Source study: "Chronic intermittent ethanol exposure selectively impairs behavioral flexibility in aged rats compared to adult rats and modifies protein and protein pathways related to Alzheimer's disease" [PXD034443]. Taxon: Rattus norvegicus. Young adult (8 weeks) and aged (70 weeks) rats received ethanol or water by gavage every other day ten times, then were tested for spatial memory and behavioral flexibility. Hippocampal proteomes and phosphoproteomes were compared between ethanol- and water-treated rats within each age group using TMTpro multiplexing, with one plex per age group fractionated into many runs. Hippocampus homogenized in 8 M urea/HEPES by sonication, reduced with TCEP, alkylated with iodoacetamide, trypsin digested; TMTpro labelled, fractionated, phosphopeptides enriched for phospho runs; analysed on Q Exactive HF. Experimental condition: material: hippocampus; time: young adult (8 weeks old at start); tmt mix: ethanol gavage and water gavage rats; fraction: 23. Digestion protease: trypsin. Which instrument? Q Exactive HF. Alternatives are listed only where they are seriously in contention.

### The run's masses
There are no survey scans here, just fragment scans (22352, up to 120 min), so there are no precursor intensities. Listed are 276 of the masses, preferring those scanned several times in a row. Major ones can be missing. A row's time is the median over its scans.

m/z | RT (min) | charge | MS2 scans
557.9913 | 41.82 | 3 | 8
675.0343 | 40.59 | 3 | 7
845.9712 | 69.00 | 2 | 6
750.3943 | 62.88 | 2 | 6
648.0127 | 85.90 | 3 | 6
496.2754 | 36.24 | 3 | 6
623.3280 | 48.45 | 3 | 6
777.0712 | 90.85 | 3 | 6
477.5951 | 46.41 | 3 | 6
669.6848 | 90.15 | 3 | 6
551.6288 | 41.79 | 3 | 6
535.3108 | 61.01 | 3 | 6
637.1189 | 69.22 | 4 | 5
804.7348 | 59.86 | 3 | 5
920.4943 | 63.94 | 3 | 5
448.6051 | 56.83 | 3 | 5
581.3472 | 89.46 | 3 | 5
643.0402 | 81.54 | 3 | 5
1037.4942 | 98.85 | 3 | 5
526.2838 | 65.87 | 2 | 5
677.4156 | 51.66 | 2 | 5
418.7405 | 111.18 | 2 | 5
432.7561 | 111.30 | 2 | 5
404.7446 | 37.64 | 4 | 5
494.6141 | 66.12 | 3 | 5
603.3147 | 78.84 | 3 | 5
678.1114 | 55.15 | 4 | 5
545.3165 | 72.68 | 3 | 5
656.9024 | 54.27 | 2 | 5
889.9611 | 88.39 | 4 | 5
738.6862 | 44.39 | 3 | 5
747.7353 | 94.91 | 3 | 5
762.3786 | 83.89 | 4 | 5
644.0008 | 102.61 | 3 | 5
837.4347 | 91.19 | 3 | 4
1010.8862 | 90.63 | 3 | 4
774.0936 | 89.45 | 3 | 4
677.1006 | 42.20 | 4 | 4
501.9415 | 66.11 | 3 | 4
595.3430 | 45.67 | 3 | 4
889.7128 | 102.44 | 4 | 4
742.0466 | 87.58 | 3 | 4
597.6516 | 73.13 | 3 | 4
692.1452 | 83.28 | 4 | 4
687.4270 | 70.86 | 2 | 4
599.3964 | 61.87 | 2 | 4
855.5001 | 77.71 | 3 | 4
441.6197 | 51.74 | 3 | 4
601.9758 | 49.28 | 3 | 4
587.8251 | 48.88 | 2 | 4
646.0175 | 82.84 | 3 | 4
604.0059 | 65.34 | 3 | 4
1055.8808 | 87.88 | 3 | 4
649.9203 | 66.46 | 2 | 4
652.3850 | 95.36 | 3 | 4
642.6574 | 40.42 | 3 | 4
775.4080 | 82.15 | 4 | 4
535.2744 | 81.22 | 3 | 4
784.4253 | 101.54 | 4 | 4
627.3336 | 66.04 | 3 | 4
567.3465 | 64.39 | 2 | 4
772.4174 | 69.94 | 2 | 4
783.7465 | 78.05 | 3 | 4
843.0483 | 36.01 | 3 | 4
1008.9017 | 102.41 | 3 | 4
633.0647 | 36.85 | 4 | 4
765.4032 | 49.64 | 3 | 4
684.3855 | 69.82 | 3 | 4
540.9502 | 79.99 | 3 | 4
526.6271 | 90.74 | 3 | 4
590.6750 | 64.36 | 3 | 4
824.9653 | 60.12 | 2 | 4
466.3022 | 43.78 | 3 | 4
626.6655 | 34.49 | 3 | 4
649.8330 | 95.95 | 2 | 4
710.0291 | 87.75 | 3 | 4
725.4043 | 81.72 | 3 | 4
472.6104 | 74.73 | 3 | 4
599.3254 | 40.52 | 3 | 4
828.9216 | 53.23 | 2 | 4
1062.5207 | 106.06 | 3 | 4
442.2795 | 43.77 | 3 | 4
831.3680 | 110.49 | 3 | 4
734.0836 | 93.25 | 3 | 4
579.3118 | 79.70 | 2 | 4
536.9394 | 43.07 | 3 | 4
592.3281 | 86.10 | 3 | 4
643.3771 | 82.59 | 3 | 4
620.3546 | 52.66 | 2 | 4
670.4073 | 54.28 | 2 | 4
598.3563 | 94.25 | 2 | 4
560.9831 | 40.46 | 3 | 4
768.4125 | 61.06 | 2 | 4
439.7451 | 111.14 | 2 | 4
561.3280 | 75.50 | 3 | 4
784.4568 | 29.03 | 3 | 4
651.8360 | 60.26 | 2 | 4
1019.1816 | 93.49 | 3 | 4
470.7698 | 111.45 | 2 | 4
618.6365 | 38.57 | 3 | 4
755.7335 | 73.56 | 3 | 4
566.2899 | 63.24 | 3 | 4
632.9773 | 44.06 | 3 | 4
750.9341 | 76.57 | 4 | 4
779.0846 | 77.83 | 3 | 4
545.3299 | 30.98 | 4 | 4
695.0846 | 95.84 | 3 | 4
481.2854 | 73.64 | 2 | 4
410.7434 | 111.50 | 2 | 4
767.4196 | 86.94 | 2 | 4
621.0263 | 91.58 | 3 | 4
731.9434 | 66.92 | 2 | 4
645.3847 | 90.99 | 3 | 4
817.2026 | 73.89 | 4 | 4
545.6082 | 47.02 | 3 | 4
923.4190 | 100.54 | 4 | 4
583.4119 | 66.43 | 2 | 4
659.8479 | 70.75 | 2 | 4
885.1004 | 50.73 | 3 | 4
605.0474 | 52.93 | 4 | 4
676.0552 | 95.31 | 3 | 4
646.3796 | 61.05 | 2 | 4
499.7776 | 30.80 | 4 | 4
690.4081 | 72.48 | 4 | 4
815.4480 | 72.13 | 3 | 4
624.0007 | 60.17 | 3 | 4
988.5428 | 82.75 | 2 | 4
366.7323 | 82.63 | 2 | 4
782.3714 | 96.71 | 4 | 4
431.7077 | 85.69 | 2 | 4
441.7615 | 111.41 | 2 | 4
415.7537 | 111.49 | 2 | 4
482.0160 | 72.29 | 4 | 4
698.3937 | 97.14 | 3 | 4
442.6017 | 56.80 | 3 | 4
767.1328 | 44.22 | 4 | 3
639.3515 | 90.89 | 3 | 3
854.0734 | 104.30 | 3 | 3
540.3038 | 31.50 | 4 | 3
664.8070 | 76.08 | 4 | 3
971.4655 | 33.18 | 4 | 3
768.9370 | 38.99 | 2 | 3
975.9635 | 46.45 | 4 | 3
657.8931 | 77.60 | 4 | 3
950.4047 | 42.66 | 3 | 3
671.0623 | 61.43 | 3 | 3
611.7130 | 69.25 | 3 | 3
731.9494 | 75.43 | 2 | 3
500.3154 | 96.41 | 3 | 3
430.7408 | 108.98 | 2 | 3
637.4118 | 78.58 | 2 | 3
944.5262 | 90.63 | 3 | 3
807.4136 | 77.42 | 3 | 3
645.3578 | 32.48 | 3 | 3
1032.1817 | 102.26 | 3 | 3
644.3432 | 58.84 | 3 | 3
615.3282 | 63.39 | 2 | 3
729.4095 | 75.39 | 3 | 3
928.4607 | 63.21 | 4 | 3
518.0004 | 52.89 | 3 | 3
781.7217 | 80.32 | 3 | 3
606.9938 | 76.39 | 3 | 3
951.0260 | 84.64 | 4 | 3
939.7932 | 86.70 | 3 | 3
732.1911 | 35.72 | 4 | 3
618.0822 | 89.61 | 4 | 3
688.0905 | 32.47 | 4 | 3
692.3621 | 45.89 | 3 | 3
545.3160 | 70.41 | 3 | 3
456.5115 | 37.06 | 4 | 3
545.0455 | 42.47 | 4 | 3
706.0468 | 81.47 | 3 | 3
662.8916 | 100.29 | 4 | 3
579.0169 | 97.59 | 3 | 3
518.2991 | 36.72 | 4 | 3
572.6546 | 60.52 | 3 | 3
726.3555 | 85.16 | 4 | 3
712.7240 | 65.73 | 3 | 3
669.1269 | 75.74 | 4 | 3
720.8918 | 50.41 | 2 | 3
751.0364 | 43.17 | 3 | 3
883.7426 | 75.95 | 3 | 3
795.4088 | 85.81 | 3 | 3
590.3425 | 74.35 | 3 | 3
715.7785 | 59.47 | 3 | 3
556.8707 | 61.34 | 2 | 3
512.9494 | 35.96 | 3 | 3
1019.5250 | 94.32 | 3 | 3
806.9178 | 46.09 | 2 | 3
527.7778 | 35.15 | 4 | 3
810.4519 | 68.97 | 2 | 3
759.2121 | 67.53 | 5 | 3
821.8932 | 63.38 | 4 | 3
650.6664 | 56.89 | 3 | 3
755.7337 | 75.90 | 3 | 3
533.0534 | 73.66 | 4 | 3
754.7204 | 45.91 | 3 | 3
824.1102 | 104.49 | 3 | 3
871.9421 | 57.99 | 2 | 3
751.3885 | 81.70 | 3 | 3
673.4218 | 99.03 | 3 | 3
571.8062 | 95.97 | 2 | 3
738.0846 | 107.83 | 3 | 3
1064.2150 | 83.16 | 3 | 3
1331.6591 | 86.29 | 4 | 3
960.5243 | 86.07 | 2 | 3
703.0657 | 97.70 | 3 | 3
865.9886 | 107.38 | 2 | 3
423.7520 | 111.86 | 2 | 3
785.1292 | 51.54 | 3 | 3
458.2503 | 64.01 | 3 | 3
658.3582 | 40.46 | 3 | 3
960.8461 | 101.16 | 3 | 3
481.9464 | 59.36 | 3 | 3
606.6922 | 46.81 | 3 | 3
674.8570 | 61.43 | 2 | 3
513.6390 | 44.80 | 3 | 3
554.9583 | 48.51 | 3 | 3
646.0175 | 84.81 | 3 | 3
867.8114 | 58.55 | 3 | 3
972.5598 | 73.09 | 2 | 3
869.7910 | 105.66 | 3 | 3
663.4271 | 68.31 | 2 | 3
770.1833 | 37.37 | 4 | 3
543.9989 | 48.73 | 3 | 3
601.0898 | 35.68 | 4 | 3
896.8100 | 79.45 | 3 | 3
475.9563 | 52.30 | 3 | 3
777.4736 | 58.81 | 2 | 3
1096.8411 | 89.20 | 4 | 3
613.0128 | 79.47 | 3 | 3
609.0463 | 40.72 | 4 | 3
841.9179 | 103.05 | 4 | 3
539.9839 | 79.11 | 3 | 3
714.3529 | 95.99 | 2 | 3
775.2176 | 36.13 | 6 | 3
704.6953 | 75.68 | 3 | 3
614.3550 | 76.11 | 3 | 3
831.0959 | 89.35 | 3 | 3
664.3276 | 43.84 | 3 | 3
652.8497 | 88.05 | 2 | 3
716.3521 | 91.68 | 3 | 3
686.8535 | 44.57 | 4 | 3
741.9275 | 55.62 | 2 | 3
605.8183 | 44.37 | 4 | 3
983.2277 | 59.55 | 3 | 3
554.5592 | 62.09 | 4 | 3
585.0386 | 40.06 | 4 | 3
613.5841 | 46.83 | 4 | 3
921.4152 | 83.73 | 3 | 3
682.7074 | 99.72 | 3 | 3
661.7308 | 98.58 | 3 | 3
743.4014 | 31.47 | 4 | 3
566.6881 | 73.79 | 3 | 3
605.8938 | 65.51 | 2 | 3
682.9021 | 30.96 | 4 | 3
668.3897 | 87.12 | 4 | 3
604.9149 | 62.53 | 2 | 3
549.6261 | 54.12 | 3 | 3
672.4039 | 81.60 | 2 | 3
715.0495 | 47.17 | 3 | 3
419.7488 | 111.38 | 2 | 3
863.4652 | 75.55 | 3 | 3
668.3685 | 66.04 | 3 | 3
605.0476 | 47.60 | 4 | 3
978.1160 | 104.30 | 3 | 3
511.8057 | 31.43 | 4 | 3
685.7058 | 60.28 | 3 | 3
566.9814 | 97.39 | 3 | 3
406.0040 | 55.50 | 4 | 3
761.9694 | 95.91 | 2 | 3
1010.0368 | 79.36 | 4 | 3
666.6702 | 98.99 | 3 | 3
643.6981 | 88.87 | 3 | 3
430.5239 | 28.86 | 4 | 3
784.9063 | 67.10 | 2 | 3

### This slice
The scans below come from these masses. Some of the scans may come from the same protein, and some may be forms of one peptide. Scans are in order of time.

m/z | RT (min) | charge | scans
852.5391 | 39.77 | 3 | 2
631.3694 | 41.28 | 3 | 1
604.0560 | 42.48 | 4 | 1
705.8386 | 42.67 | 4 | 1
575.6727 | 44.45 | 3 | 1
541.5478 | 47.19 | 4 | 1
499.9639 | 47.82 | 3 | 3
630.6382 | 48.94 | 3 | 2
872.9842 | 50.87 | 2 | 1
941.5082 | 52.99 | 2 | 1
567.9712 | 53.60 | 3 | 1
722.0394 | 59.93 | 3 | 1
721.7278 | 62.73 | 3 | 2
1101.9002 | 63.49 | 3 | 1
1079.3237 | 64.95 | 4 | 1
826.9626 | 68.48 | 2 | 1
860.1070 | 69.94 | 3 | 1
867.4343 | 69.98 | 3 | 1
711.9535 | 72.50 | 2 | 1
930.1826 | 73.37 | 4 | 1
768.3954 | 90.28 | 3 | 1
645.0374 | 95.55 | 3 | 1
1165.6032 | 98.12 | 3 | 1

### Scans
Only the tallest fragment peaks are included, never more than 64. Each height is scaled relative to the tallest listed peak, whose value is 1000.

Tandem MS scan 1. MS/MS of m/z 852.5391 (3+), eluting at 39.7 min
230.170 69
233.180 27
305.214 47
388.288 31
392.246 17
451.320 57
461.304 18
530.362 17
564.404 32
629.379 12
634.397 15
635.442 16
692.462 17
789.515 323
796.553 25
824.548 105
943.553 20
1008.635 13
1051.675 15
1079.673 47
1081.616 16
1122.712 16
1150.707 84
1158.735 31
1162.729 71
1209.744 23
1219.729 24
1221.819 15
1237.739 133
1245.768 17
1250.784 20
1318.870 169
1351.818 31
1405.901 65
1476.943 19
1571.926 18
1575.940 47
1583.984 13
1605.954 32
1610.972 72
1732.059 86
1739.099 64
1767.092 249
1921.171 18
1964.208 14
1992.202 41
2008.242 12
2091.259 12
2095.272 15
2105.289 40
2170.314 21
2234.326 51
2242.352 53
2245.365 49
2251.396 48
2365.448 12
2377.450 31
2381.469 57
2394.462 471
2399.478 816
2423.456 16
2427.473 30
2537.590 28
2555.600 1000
Best hit: [+304.2071]-SK[+304.2071]PSAASPK[+304.2071]PGALK[+304.2071] - 99%
Peak labels: 305.214 (tag ion); 392.246 (b_1+); 451.320 (y_1+); 461.304 (b_3++); 564.404 (y_2+); 635.442 (y_3+); 692.462 (y_4+); 789.515 (y_5+); 796.553 (a_2+); 824.548 (b_2+); 1008.635 (b_4+); 1051.675 (a_5+); 1079.673 (b_5+); 1122.712 (a_6+); 1150.707 (b_6+); 1209.744 (a_7+); 1219.729 (b_7-H2O+); 1221.819 (y_6+); 1237.739 (b_7+); 1318.870 (y_7+); 1405.901 (y_8+); 1476.943 (y_9+); 1732.059 (y_12+); 1739.099 (a_9+); 1767.092 (b_9+); 1921.171 (b_11+); 1964.208 (a_12+); 1992.202 (b_12+); 2105.289 (b_13+); 2555.600 (precursor+)

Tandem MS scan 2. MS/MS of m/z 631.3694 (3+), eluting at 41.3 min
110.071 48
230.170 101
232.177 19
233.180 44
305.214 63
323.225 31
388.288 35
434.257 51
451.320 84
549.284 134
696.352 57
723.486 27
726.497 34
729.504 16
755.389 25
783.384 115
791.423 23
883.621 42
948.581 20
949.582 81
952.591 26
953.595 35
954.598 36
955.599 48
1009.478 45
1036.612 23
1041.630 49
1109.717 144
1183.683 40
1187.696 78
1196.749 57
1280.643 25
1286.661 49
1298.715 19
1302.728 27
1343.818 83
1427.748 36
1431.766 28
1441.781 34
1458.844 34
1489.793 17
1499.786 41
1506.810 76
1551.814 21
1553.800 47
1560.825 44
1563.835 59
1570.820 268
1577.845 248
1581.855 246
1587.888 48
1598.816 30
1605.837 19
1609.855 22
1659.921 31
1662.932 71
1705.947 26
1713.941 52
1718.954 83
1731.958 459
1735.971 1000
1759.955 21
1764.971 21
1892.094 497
Best hit: [+304.2071]-EDFSPEK[+304.2071]K[+304.2071] - 99%
Peak labels: 305.214 (tag ion); 434.257 (b_1+); 451.320 (y_1+); 549.284 (b_2+); 696.352 (b_3+); 755.389 (a_4+); 783.384 (b_4+); 883.621 (y_2+); 1009.478 (b_6+); 1109.717 (y_4+); 1196.749 (y_5+); 1343.818 (y_6+); 1441.781 (b_7+); 1458.844 (y_7+); 1892.094 (precursor+)

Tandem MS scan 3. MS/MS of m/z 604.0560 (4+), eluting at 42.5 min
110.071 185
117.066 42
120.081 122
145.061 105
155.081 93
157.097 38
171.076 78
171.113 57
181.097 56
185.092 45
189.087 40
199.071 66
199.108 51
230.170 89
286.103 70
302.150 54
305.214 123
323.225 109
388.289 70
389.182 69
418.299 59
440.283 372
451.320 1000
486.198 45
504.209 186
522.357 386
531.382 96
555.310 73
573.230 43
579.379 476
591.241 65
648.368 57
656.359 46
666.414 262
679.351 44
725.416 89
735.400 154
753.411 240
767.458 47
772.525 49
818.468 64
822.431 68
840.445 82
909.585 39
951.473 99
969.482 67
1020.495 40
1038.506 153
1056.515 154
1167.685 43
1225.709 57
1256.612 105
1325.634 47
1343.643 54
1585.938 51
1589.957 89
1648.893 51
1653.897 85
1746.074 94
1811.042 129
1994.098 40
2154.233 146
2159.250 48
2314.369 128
Best hit: [+304.2071]-ESSPTYSPGFSDSTSGAK[+304.2071] - 90%
Peak labels: 120.081 (Imm-F); 302.150 (int PGF); 305.214 (tag ion); 389.182 (int SPGF); 451.320 (y_1+); 504.209 (int PGFSD); 522.357 (y_2+); 579.379 (y_3+); 591.241 (int PGFSDS); 666.414 (y_4+); 679.351 (y_11++); 767.458 (y_5+); 951.473 (b_6-H2O+); 969.482 (b_6+); 1038.506 (b_7-H2O+); 1056.515 (b_7+)

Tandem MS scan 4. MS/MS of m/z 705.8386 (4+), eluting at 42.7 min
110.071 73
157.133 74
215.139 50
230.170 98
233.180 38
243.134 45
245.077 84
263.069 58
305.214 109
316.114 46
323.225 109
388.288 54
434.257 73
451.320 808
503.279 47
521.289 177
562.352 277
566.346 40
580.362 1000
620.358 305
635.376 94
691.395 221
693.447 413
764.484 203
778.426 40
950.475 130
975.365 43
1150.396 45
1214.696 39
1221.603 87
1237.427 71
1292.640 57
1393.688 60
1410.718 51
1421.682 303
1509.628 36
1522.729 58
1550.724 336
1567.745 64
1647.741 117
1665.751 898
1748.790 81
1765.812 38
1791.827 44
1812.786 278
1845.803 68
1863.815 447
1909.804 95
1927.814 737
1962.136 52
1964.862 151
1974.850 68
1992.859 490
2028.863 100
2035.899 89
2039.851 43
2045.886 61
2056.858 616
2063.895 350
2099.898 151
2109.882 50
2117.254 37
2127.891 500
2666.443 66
Best hit: [+304.2071]-ESVASGDDRAEEDM[+15.9949]DEALEK[+304.2071] - 99%
Peak labels: 215.139 (int LE-CO); 243.134 (int LE); 245.077 (int ED); 263.069 (int DM[+15.9949]); 305.214 (tag ion); 316.114 (int DEA); 434.257 (b_1+); 451.320 (y_1+); 503.279 (b_2-H2O+); 521.289 (b_2+); 562.352 (y_2-H2O+); 580.362 (y_2+); 620.358 (b_3+); 691.395 (b_4+); 693.447 (y_3+); 764.484 (y_4+); 778.426 (b_5+); 950.475 (b_7+); 1221.603 (b_9+); 1292.640 (b_10+); 1393.688 (a_11+); 1421.682 (b_11+); 1522.729 (a_12+); 1550.724 (b_12+); 1647.741 (b_13-H2O+); 1665.751 (b_13+); 1748.790 (b_14-CH4SO+); 1812.786 (b_14+); 1863.815 (b_15-CH4SO+); 1909.804 (b_15-H2O+); 1927.814 (b_15+); 1992.859 (b_16-CH4SO+); 2028.863 (a_16+); 2056.858 (b_16+); 2063.895 (b_17-CH4SO+); 2099.898 (a_17+); 2109.882 (b_17-H2O+); 2127.891 (b_17+)

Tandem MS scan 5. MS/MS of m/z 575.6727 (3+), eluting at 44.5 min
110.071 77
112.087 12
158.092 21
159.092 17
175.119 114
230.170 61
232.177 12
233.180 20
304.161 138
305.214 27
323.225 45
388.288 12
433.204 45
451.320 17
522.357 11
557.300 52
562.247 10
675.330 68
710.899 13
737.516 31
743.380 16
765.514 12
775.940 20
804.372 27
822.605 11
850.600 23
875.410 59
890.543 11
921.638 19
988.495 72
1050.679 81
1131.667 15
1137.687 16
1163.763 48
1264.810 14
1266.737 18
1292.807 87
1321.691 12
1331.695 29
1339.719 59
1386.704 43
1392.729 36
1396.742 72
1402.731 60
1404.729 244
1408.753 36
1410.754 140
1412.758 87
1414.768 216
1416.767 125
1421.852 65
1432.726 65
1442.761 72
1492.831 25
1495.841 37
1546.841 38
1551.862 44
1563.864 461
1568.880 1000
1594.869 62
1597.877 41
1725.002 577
Best hit: [+304.2071]-K[+304.2071]IAELEEER - 99%
Peak labels: 112.087 (Imm-R-NH3); 158.092 (y_1-NH3+); 175.119 (y_1+); 304.161 (y_2+); 305.214 (tag ion); 433.204 (y_3+); 562.247 (y_4+); 675.330 (y_5+); 737.516 (b_1+); 804.372 (y_6+); 822.605 (a_2+); 850.600 (b_2+); 875.410 (y_7+); 921.638 (b_3+); 988.495 (y_8+); 1050.679 (b_4+); 1163.763 (b_5+); 1264.810 (a_6+); 1292.807 (b_6+); 1421.852 (b_7+); 1725.002 (precursor+)

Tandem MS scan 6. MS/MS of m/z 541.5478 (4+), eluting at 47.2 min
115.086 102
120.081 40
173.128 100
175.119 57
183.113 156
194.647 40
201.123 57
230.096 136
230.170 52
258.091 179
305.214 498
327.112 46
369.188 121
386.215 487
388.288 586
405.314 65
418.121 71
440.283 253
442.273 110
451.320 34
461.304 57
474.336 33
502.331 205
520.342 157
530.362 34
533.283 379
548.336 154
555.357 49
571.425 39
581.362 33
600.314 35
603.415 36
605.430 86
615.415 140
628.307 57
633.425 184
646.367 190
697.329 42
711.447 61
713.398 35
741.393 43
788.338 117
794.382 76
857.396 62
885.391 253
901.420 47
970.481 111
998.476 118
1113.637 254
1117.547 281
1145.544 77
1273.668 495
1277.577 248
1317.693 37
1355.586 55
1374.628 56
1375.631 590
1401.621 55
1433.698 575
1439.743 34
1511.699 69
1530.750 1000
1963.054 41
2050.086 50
Best hit: [+304.2071]-LSK[+304.2071]PC[+57.0215]C[+57.0215]YIFPGGR - 90%
Peak labels: 120.081 (Imm-F); 175.119 (y_1+); 305.214 (tag ion); 369.188 (y_4-NH3+); 386.215 (y_4+); 533.283 (y_5+); 646.367 (y_6+)

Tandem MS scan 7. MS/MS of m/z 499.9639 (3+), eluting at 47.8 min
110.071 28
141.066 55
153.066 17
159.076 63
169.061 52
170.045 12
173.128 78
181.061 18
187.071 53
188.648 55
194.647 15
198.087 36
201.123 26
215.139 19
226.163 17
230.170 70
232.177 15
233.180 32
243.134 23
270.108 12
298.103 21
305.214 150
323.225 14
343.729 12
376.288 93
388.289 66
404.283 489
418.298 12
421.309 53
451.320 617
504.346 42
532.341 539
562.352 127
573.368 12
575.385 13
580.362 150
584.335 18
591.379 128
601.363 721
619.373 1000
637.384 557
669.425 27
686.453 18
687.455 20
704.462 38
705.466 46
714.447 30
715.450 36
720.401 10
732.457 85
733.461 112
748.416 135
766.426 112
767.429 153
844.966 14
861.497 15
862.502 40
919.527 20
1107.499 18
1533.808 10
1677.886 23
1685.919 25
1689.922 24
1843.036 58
Best hit: [+304.2071]-VQSLEGEK[+304.2071] - 99%
Peak labels: 159.076 (int EG-CO); 169.061 (int EG-H2O); 173.128 (int SL-CO); 187.071 (int EG); 201.123 (int SL); 215.139 (int LE-CO); 226.163 (y_1++); 243.134 (int LE); 305.214 (tag ion); 376.288 (a_1+); 404.283 (b_1+); 451.320 (y_1+); 504.346 (a_2+); 532.341 (b_2+); 562.352 (y_2-H2O+); 580.362 (y_2+); 591.379 (a_3+); 601.363 (b_3-H2O+); 619.373 (b_3+); 637.384 (y_3+); 704.462 (a_4+); 714.447 (b_4-H2O+); 732.457 (b_4+); 748.416 (y_4-H2O+); 766.426 (y_4+); 861.497 (b_5+)

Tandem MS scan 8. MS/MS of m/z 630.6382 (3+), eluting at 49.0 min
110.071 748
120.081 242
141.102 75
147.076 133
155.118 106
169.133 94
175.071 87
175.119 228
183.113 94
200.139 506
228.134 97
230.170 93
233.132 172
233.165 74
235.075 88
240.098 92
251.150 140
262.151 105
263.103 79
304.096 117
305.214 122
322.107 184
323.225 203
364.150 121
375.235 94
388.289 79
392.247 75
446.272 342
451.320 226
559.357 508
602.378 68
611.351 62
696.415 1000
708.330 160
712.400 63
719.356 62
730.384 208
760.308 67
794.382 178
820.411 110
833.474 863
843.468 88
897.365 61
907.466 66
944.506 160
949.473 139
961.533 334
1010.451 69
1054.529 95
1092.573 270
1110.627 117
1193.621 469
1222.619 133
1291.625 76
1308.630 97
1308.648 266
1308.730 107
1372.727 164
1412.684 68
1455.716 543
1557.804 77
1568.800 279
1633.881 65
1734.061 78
Best hit: SSM[+15.9949]LFDTMQHHLALSR - 99%
Peak labels: 110.071 (Imm-H); 120.081 (Imm-F); 147.076 (a_2+); 175.071 (b_2+); 175.119 (y_1+); 235.075 (int SM[+15.9949]); 251.150 (int HL); 262.151 (y_2+); 263.103 (int FD); 304.096 (b_3-H2O+); 322.107 (b_3+); 364.150 (int FDT); 375.235 (y_3+); 446.272 (y_4+); 559.357 (y_5+); 696.415 (y_6+); 719.356 (y_12-H2O++); 833.474 (y_7+); 944.506 (y_8-NH3+); 961.533 (y_8+); 1092.573 (y_9+); 1193.621 (y_10+); 1291.625 (y_11-NH3+); 1308.648 (y_11+); 1455.716 (y_12+); 1568.800 (y_13+)

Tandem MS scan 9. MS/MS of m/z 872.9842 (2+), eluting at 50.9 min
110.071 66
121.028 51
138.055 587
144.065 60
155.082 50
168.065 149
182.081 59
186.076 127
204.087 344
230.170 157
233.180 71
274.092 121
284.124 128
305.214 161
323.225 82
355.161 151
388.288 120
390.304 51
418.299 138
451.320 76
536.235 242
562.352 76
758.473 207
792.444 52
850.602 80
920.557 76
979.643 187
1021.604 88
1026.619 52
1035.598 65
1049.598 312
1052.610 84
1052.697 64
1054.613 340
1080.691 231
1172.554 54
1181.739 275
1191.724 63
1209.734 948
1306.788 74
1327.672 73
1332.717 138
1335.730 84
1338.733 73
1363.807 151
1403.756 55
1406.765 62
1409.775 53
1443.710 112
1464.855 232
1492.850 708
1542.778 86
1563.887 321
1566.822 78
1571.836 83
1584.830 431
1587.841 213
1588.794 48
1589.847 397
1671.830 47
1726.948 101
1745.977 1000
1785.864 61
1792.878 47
Best hit: [+304.2071]-LK[+304.2071]ETEPGEAY - 99%
Peak labels: 182.081 (y_1+); 284.124 (int EPG); 305.214 (tag ion); 355.161 (int PGEA); 390.304 (a_1+); 418.299 (b_1+); 536.235 (y_5+); 792.444 (int K[+304.2071]ETE); 850.602 (b_2+); 979.643 (b_3+); 1052.697 (a_4+); 1080.691 (b_4+); 1181.739 (a_5+); 1191.724 (b_5-H2O+); 1209.734 (b_5+); 1306.788 (b_6+); 1327.672 (y_9+); 1363.807 (b_7+); 1464.855 (a_8+); 1492.850 (b_8+); 1563.887 (b_9+)

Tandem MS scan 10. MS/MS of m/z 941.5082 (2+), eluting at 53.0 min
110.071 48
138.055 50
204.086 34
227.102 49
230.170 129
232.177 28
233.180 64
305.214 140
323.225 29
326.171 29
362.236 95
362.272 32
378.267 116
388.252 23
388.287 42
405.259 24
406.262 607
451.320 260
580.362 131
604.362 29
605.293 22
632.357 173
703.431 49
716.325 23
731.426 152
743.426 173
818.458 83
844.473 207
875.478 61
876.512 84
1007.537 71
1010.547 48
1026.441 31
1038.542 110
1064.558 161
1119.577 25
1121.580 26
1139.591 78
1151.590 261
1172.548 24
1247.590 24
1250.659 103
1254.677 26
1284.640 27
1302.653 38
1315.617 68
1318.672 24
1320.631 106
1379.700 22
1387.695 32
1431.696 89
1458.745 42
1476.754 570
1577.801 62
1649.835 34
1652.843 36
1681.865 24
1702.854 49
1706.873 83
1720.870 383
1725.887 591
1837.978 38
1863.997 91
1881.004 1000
Best hit: [+304.2071]-TPEVSGYTYEK[+304.2071] - 99%
Peak labels: 227.102 (int PE); 305.214 (tag ion); 326.171 (int PEV); 378.267 (a_1+); 406.262 (b_1+); 451.320 (y_1+); 580.362 (y_2+); 604.362 (a_3+); 632.357 (b_3+); 703.431 (a_4+); 731.426 (b_4+); 743.426 (y_3+); 818.458 (b_5+); 844.473 (y_4+); 875.478 (b_6+); 1007.537 (y_5+); 1010.547 (a_7+); 1038.542 (b_7+); 1064.558 (y_6+); 1121.580 (b_8-H2O+); 1139.591 (b_8+); 1151.590 (y_7+); 1250.659 (y_8+); 1284.640 (b_9-H2O+); 1302.653 (b_9+); 1379.700 (y_9+); 1431.696 (b_10+); 1458.745 (y_10-H2O+); 1476.754 (y_10+)

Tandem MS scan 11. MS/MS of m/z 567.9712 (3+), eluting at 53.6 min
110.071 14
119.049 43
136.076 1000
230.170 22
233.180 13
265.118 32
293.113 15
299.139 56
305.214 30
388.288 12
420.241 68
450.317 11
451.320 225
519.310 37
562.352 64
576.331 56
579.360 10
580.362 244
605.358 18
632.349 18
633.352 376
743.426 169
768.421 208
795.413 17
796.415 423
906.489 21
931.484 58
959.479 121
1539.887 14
Best hit: [+304.2071]-DVGGYYYEK[+304.2071] - 99%
Peak labels: 136.076 (Imm-Y); 265.118 (int YE-CO); 293.113 (int YE); 305.214 (tag ion); 420.241 (b_1+); 451.320 (y_1+); 519.310 (b_2+); 562.352 (y_2-H2O+); 576.331 (b_3+); 580.362 (y_2+); 605.358 (a_4+); 633.352 (b_4+); 743.426 (y_3+); 768.421 (a_5+); 796.415 (b_5+); 906.489 (y_4+); 931.484 (a_6+); 959.479 (b_6+)

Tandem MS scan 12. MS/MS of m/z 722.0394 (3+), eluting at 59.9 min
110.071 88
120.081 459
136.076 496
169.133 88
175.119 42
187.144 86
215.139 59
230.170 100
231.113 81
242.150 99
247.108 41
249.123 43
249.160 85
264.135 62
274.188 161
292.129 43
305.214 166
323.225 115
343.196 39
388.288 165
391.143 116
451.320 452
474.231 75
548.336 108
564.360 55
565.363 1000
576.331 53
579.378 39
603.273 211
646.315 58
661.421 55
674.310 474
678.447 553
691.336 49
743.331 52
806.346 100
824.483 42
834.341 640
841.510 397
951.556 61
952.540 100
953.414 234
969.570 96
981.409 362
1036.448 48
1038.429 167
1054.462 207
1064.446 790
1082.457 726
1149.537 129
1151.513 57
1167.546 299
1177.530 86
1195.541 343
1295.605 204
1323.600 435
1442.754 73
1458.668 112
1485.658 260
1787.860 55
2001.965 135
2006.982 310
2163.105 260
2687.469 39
Best hit: RSTEEAC[+57.0215]FTLQYLNK[+304.2071] - 99%
Peak labels: 120.081 (Imm-F); 136.076 (Imm-Y); 187.144 (int TL-CO); 215.139 (int TL); 231.113 (int FT-H2O); 242.150 (int LQ); 249.123 (int FT); 264.135 (int QY-CO); 292.129 (int QY); 305.214 (tag ion); 343.196 (int TLQ); 451.320 (y_1+); 474.231 (b_4+); 548.336 (y_2-NH3+); 565.363 (y_2+); 603.273 (b_5+); 646.315 (a_6+); 661.421 (y_3-NH3+); 674.310 (b_6+); 678.447 (y_3+); 806.346 (a_7+); 824.483 (y_4-NH3+); 834.341 (b_7+); 841.510 (y_4+); 952.540 (y_5-NH3+); 953.414 (a_8+); 969.570 (y_5+); 981.409 (b_8+); 1054.462 (a_9+); 1064.446 (b_9-H2O+); 1082.457 (b_9+); 1167.546 (a_10+); 1177.530 (b_10-H2O+); 1195.541 (b_10+); 1295.605 (a_11+); 1323.600 (b_11+)

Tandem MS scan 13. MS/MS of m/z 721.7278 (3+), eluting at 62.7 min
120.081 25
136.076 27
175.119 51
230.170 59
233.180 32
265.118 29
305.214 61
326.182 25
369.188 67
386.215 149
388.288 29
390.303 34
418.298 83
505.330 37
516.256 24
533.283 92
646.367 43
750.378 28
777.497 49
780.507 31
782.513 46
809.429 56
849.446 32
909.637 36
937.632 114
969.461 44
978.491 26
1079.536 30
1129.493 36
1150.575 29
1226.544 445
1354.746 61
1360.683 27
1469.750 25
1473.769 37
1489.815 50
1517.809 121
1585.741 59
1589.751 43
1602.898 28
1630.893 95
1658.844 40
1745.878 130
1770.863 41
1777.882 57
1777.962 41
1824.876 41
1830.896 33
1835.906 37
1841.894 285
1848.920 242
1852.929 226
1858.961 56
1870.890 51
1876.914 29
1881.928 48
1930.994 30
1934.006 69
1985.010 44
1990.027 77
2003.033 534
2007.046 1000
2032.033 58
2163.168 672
The same neutral mass as scan 6, in a different charge state, but 15 min later. Recurring here: scan 6's y_1+, y_4+, y_5+ and y_6+.
Best hit: [+304.2071]-LSK[+304.2071]PC[+57.0215]C[+57.0215]YIFPGGR - 99%
Peak labels: 120.081 (Imm-F); 136.076 (Imm-Y); 175.119 (y_1+); 305.214 (tag ion); 369.188 (y_4-NH3+); 386.215 (y_4+); 390.303 (a_1+); 418.298 (b_1+); 505.330 (b_2+); 516.256 (y_5-NH3+); 533.283 (y_5+); 646.367 (y_6+); 809.429 (y_7+); 909.637 (a_3+); 937.632 (b_3+); 969.461 (y_8+); 1129.493 (y_9+); 1226.544 (y_10+); 1354.746 (b_6+); 1489.815 (a_7+); 1517.809 (b_7+); 1602.898 (a_8+); 1630.893 (b_8+); 1658.844 (y_11+); 1745.878 (y_12+); 1777.962 (b_9+); 2163.168 (precursor+)

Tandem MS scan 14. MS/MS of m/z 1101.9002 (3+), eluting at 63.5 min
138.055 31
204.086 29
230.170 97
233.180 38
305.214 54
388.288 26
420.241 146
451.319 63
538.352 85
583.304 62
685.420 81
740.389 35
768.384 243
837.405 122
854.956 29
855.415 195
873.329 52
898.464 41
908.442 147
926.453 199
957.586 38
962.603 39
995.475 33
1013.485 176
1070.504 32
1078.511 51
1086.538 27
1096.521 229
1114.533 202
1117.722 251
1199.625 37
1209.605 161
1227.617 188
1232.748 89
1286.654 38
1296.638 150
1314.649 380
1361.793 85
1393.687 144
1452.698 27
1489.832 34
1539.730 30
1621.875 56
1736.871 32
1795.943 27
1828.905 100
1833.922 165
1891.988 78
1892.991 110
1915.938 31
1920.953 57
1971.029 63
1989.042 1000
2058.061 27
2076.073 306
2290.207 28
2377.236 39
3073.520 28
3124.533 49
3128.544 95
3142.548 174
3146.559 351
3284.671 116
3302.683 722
Best hit: [+304.2071]-DYNASASTISPPSSMEEDK[+304.2071]FSK[+304.2071] - 99%
Peak labels: 305.214 (tag ion); 420.241 (b_1+); 451.319 (y_1+); 538.352 (y_2+); 583.304 (b_2+); 685.420 (y_3+); 740.389 (a_4+); 768.384 (b_4+); 837.405 (b_5-H2O+); 854.956 (y_9++); 855.415 (b_5+); 898.464 (y_10++); 908.442 (b_6-H2O+); 926.453 (b_6+); 995.475 (b_7-H2O+); 1013.485 (b_7+); 1086.538 (a_8+); 1096.521 (b_8-H2O+); 1114.533 (b_8+); 1117.722 (y_4+); 1199.625 (a_9+); 1209.605 (b_9-H2O+); 1227.617 (b_9+); 1232.748 (y_5+); 1286.654 (a_10+); 1296.638 (b_10-H2O+); 1314.649 (b_10+); 1361.793 (y_6+); 1393.687 (b_11-H2O+); 1621.875 (y_8+); 1795.943 (y_10+); 1892.991 (y_11+)

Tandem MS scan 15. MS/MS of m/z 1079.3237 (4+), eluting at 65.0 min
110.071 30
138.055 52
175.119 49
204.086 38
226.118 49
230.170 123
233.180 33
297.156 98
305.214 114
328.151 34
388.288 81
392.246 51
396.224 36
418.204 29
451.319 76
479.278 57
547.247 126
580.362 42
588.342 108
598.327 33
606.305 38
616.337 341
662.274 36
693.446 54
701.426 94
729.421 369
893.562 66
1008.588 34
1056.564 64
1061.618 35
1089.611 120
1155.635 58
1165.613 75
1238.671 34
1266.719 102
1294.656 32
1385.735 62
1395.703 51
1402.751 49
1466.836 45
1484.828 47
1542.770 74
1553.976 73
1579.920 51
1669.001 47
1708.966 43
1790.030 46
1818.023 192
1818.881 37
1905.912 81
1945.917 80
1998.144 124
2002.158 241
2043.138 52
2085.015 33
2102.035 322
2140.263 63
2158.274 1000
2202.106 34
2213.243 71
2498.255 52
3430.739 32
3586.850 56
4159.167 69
Best hit: [+304.2071]-SSHLPTEVTEK[+304.2071]PQAVPVSFEFTEAK[+304.2071]DENER - 99%
Peak labels: 110.071 (Imm-H); 175.119 (y_1+); 226.118 (int PQ); 297.156 (int PQA); 305.214 (tag ion); 328.151 (int PTE); 392.246 (b_1+); 396.224 (int PQAV); 418.204 (y_3+); 479.278 (b_2+); 547.247 (y_4+); 588.342 (a_3+); 598.327 (b_3-H2O+); 616.337 (b_3+); 662.274 (y_5+); 701.426 (a_4+); 729.421 (b_4+); 1056.564 (b_7+); 1155.635 (b_8+); 1165.613 (y_7+); 1238.671 (b_9-H2O+); 1294.656 (y_8+); 1385.735 (b_10+); 1395.703 (y_9+); 1542.770 (y_10+); 1790.030 (a_11+); 1818.023 (b_11+); 1818.881 (y_12+); 1905.912 (y_13+); 2043.138 (b_13+); 2085.015 (y_15-NH3+); 2102.035 (y_15+); 2213.243 (b_15+)

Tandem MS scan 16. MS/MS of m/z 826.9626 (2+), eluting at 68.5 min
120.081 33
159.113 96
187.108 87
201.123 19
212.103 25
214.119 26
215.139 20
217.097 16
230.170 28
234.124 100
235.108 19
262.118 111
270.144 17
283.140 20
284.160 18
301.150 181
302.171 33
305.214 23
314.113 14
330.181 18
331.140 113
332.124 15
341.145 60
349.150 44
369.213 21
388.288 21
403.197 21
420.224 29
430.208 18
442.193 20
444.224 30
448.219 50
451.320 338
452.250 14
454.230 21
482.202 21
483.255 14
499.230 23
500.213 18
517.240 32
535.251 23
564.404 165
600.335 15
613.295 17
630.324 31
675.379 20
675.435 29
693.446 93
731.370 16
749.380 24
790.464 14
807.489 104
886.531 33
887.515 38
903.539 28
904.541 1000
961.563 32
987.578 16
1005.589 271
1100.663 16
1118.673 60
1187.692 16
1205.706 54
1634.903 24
Best hit: SVNFSLTPNEIK[+304.2071] - 99%
Peak labels: 120.081 (Imm-F); 159.113 (a_2+); 187.108 (b_2+); 201.123 (int SL); 212.103 (int PN); 214.119 (int VN); 215.139 (int LT); 217.097 (int FS-H2O); 234.124 (int NF-CO); 235.108 (int FS); 262.118 (int NF); 283.140 (b_3-H2O+); 284.160 (int SLT-H2O); 301.150 (b_3+); 302.171 (int SLT); 305.214 (tag ion); 331.140 (int NFS-H2O); 341.145 (int PNE); 349.150 (int NFS); 420.224 (a_4+); 430.208 (b_4-H2O+); 442.193 (int TPNE); 448.219 (b_4+); 451.320 (y_1+); 454.230 (int PNEI); 517.240 (b_5-H2O+); 535.251 (b_5+); 564.404 (y_2+); 630.324 (b_6-H2O+); 675.435 (y_3-H2O+); 693.446 (y_3+); 731.370 (b_7-H2O+); 749.380 (b_7+); 790.464 (y_4-NH3+); 807.489 (y_4+); 886.531 (y_5-H2O+); 887.515 (y_5-NH3+); 904.541 (y_5+); 987.578 (y_6-H2O+); 1005.589 (y_6+); 1100.663 (y_7-H2O+); 1118.673 (y_7+); 1187.692 (y_8-H2O+); 1205.706 (y_8+)

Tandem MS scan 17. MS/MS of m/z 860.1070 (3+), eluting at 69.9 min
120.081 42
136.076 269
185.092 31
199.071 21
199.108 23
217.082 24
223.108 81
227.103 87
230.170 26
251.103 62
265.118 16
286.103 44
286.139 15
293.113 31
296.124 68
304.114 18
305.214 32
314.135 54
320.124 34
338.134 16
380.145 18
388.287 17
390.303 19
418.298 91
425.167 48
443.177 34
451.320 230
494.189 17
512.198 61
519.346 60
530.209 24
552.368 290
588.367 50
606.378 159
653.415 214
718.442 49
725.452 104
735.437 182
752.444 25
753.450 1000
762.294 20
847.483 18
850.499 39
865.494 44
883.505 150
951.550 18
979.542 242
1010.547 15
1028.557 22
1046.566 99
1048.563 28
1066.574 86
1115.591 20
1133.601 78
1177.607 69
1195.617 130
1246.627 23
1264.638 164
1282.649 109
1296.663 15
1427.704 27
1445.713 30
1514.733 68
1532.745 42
Best hit: [+304.2071]-ITSFPESESYSYETTTK[+304.2071] - 99%
Peak labels: 120.081 (Imm-F); 136.076 (Imm-Y); 199.071 (int ES-H2O); 199.108 (int PE-CO); 217.082 (int ES); 223.108 (int SY-CO); 227.103 (int PE); 251.103 (int SY); 265.118 (int YE-CO); 286.103 (int SES-H2O); 293.113 (int YE); 296.124 (int PES-H2O); 304.114 (int SES); 305.214 (tag ion); 314.135 (int PES); 320.124 (int SYS-H2O); 338.134 (int SYS); 380.145 (int ESY); 390.303 (a_1+); 418.298 (b_1+); 443.177 (int PESE); 451.320 (y_1+); 519.346 (b_2+); 530.209 (int PESES); 552.368 (y_2+); 588.367 (b_3-H2O+); 606.378 (b_3+); 653.415 (y_3+); 725.452 (a_4+); 735.437 (b_4-H2O+); 753.450 (b_4+); 850.499 (b_5+); 865.494 (y_5-H2O+); 883.505 (y_5+); 951.550 (a_6+); 979.542 (b_6+); 1028.557 (y_6-H2O+); 1046.566 (y_6+); 1048.563 (b_7-H2O+); 1066.574 (b_7+); 1115.591 (y_7-H2O+); 1133.601 (y_7+); 1177.607 (b_8-H2O+); 1195.617 (b_8+); 1264.638 (b_9-H2O+); 1282.649 (b_9+); 1296.663 (y_8+); 1427.704 (b_10-H2O+); 1445.713 (b_10+); 1514.733 (b_11-H2O+); 1532.745 (b_11+)

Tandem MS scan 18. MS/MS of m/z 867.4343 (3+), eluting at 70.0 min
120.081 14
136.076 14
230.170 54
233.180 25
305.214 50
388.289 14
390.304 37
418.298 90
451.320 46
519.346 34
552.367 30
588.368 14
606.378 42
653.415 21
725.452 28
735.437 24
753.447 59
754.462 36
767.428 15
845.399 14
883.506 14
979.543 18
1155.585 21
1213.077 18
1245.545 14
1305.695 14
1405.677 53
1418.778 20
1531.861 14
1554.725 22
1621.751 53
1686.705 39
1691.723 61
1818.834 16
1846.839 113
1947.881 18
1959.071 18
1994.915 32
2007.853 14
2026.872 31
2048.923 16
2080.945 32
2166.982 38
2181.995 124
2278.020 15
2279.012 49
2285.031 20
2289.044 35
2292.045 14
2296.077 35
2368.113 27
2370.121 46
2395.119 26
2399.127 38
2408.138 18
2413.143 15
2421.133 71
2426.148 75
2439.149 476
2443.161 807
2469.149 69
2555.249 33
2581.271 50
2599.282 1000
Best hit: none found

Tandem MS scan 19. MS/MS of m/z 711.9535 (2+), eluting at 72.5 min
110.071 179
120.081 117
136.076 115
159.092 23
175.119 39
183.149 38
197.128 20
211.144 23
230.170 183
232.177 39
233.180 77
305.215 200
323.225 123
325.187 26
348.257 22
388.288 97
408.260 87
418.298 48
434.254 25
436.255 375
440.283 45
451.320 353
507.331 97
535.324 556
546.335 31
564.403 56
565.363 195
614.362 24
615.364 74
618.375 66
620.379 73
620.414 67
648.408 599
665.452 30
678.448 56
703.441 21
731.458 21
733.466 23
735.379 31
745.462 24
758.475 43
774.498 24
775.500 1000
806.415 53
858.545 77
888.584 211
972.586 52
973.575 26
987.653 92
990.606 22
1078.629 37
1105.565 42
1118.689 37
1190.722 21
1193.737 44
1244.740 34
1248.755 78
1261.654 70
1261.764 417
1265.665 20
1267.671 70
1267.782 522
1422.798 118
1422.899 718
Best hit: [+304.2071]-MVLPLNK[+304.2071] - 75%
Peak labels: 183.149 (int LP-CO); 211.144 (int LP); 305.215 (tag ion); 325.187 (int PLN); 408.260 (a_1+); 436.255 (b_1+); 451.320 (y_1+); 507.331 (a_2+); 535.324 (b_2+); 565.363 (y_2+); 620.414 (a_3+); 648.408 (b_3+); 678.448 (y_3+); 703.441 (precursor-NH3++); 745.462 (b_4+); 758.475 (y_4-NH3+); 775.500 (y_4+); 858.545 (b_5+); 888.584 (y_5+); 972.586 (b_6+); 987.653 (y_6+); 1422.899 (precursor+)

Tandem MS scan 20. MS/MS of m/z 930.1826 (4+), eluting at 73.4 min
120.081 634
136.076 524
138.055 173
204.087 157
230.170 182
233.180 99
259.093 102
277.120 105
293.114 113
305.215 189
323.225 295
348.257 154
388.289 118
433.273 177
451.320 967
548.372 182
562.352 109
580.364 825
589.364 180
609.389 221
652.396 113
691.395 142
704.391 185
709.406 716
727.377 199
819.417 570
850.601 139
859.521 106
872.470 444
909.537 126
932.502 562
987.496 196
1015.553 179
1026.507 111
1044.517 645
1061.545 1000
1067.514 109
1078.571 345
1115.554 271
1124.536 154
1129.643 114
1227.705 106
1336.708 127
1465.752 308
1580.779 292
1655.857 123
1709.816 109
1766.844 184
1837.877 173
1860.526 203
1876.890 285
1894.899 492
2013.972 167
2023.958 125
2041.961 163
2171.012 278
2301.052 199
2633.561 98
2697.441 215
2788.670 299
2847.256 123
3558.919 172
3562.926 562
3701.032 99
Best hit: QGVDDIEK[+304.2071]FEDEGAGFEESSEAGDYEEK[+304.2071] - 99%
Peak labels: 120.081 (Imm-F); 136.076 (Imm-Y); 259.093 (int EE); 277.120 (int FE); 293.114 (int YE); 305.215 (tag ion); 451.320 (y_1+); 562.352 (y_2-H2O+); 580.364 (y_2+); 691.395 (y_3-H2O+); 709.406 (y_3+); 872.470 (y_4+); 987.496 (y_5+); 1026.507 (y_6-H2O+); 1044.517 (y_6+); 1115.554 (y_7+); 1336.708 (b_9+); 1465.752 (b_10+); 1580.779 (b_11+); 1709.816 (b_12+); 1766.844 (b_13+); 1837.877 (b_14+); 1876.890 (b_15-H2O+); 1894.899 (b_15+); 2013.972 (a_16+); 2023.958 (b_16-H2O+); 2041.961 (b_16+); 2171.012 (b_17+)

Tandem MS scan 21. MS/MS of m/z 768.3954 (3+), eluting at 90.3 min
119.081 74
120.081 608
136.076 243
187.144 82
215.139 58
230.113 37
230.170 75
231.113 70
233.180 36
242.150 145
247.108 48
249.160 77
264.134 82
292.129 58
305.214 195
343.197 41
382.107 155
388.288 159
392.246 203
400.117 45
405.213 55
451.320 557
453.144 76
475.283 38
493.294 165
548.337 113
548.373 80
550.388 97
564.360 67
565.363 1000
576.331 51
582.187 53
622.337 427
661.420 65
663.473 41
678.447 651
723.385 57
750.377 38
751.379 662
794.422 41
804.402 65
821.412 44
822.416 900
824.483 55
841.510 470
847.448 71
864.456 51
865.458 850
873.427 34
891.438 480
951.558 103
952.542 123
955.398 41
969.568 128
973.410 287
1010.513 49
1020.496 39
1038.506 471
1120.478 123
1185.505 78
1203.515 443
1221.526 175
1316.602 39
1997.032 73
Relative to scan 12, the neutral mass is about 139.07 Da heavier. The peaks in common include scan 12's y_1+, y_2+, y_3+, y_4+ and y_5+. Moved by the same mass: that scan's b_7+ to 973.410 (b_6+ here), b_8+ to 1120.478 (b_7+ here), b_9+ to 1221.526 (b_8+ here).
Best hit: [+304.2071]-STEEAC[+47.9847]FTLQYLNK[+304.2071] - 90%
Peak labels: 120.081 (Imm-F); 136.076 (Imm-Y); 187.144 (int TL-CO); 215.139 (int TL); 242.150 (int LQ); 264.134 (int QY-CO); 292.129 (int QY); 305.214 (tag ion); 343.197 (int TLQ); 382.107 (int C[+47.9847]FT-H2O); 392.246 (b_1+); 400.117 (int C[+47.9847]FT); 405.213 (int LQY); 451.320 (y_1+); 475.283 (b_2-H2O+); 493.294 (b_2+); 548.337 (y_2-NH3+); 565.363 (y_2+); 622.337 (b_3+); 661.420 (y_3-NH3+); 678.447 (y_3+); 723.385 (a_4+); 751.379 (b_4+); 794.422 (a_5+); 804.402 (b_5-H2O+); 822.416 (b_5+); 824.483 (y_4-NH3+); 841.510 (y_4+); 952.542 (y_5-NH3+); 955.398 (b_6-H2O+); 969.568 (y_5+); 973.410 (b_6+); 1120.478 (b_7+); 1203.515 (b_8-H2O+); 1221.526 (b_8+); 1316.602 (b_9-H2O+)

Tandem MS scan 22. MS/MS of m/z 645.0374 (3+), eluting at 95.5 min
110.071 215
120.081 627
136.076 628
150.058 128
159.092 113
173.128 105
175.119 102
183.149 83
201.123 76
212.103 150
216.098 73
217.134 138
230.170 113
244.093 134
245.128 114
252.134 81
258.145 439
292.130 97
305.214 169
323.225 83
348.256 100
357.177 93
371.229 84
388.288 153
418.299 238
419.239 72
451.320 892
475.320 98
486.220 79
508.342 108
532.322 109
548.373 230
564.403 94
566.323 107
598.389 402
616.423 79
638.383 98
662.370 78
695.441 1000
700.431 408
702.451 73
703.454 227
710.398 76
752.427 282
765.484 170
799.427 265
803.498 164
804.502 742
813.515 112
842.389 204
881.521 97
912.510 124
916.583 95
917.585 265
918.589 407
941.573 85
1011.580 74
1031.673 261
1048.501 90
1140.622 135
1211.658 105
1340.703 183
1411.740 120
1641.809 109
Best hit: NELELNEVALLPFK[+304.2071] - 99%
Peak labels: 120.081 (Imm-F); 216.098 (a_2+); 244.093 (b_2+); 305.214 (tag ion); 357.177 (b_3+); 451.320 (y_1+); 486.220 (b_4+); 598.389 (y_2+); 695.441 (y_3+); 842.389 (b_7+)

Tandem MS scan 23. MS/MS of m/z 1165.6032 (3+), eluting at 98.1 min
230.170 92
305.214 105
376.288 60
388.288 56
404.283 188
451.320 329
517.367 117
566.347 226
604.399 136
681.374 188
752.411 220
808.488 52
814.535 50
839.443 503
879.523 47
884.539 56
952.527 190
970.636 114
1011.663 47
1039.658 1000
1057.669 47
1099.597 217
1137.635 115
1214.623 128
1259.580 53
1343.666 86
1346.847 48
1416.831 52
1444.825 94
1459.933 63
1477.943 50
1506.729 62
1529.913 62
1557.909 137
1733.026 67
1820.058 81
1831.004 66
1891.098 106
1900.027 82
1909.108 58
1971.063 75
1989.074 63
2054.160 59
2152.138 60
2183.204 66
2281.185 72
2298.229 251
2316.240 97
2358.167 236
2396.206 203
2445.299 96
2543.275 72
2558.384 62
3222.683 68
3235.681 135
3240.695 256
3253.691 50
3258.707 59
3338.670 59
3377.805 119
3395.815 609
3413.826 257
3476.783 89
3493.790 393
Best hit: [+304.2071]-VLSPLRS[+79.9663]PPLIGSESAYEDFLSADDK[+304.2071] - 95%
Peak labels: 305.214 (tag ion); 376.288 (a_1+); 404.283 (b_1+); 451.320 (y_1+); 517.367 (b_2+); 566.347 (y_2+); 604.399 (b_3+); 681.374 (y_3+); 752.411 (y_4+); 814.535 (b_5+); 839.443 (y_5+); 952.527 (y_6+); 970.636 (b_6+); 1039.658 (b_7-H3PO4+); 1099.597 (y_7+); 1137.635 (b_7+); 1214.623 (y_8+); 1343.666 (y_9+); 1346.847 (b_10-H3PO4+); 1416.831 (a_10+); 1444.825 (b_10+); 1459.933 (b_11-H3PO4+); 1506.729 (y_10+); 1529.913 (a_11+); 1557.909 (b_11+); 1733.026 (b_14-H3PO4+); 1820.058 (b_15-H3PO4+); 1831.004 (b_14+); 1891.098 (b_16-H3PO4+); 1900.027 (b_15-H2O+); 1971.063 (b_16-H2O+); 1989.074 (b_16+); 2054.160 (b_17-H3PO4+); 2152.138 (b_17+); 2183.204 (b_18-H3PO4+); 2281.185 (b_18+); 2298.229 (b_19-H3PO4+); 2358.167 (y_19+); 2396.206 (b_19+); 2445.299 (b_20-H3PO4+); 2543.275 (b_20+); 2558.384 (b_21-H3PO4+)

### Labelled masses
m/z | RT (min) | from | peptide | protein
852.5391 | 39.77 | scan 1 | [+304.2071]-SK[+304.2071]PSAASPK[+304.2071]PGALK[+304.2071] | Map1b
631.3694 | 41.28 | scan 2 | [+304.2071]-EDFSPEK[+304.2071]K[+304.2071] | Map1b
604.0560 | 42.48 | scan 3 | [+304.2071]-ESSPTYSPGFSDSTSGAK[+304.2071] | Map1b
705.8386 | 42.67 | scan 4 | [+304.2071]-ESVASGDDRAEEDM[+15.9949]DEALEK[+304.2071] | Map1b
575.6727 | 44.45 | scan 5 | [+304.2071]-K[+304.2071]IAELEEER | Map1b
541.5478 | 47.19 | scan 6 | [+304.2071]-LSK[+304.2071]PC[+57.0215]C[+57.0215]YIFPGGR | Map1b (or a close relative)
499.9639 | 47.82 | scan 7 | [+304.2071]-VQSLEGEK[+304.2071] | Map1b
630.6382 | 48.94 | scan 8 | SSM[+15.9949]LFDTMQHHLALSR | Map1b
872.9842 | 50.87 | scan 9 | [+304.2071]-LK[+304.2071]ETEPGEAY | Map1b
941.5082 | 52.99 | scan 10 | [+304.2071]-TPEVSGYTYEK[+304.2071] | Map1b
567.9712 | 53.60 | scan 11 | [+304.2071]-DVGGYYYEK[+304.2071] | Map1b
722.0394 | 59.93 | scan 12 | RSTEEAC[+57.0215]FTLQYLNK[+304.2071] | Map1b
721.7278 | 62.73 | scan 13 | [+304.2071]-LSK[+304.2071]PC[+57.0215]C[+57.0215]YIFPGGR | Map1b (or a close relative)
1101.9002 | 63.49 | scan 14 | [+304.2071]-DYNASASTISPPSSMEEDK[+304.2071]FSK[+304.2071] | Map1b
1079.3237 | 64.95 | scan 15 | [+304.2071]-SSHLPTEVTEK[+304.2071]PQAVPVSFEFTEAK[+304.2071]DENER | Map1b
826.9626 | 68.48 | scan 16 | SVNFSLTPNEIK[+304.2071] | Map1b
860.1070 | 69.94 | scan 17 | [+304.2071]-ITSFPESESYSYETTTK[+304.2071] | Map1b
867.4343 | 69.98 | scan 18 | not assigned | -
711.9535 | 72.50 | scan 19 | [+304.2071]-MVLPLNK[+304.2071] (uncertain) | -
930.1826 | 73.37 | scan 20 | QGVDDIEK[+304.2071]FEDEGAGFEESSEAGDYEEK[+304.2071] | Map1b
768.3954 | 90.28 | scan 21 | [+304.2071]-STEEAC[+47.9847]FTLQYLNK[+304.2071] | Map1b
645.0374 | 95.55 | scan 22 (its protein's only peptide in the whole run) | NELELNEVALLPFK[+304.2071] | Ccdc141 (rests on one peptide)
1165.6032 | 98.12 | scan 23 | [+304.2071]-VLSPLRS[+79.9663]PPLIGSESAYEDFLSADDK[+304.2071] | Map1b

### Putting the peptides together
- Scans 1, 2, 3, 4, 5, 6, 7, 8, 9, 10, 11, 12, 13, 14, 15, 16, 17, 20, 21 and 23: 19 peptides of Microtubule-associated protein 1B (Map1b, P15205). These scans cover residues 257-269, 327-335, 376-390, 860-869, 911-938, 984-1003, 1192-1213, 1268-1279, 1338-1367, 1387-1412, 1462-1469, 1763-1770, 1784-1801, 1827-1842, 1893-1901, 1959-1969, 2007-2023 and 2258-2271 of its 2461 residues. 1 of the peptides could also come from a close relative.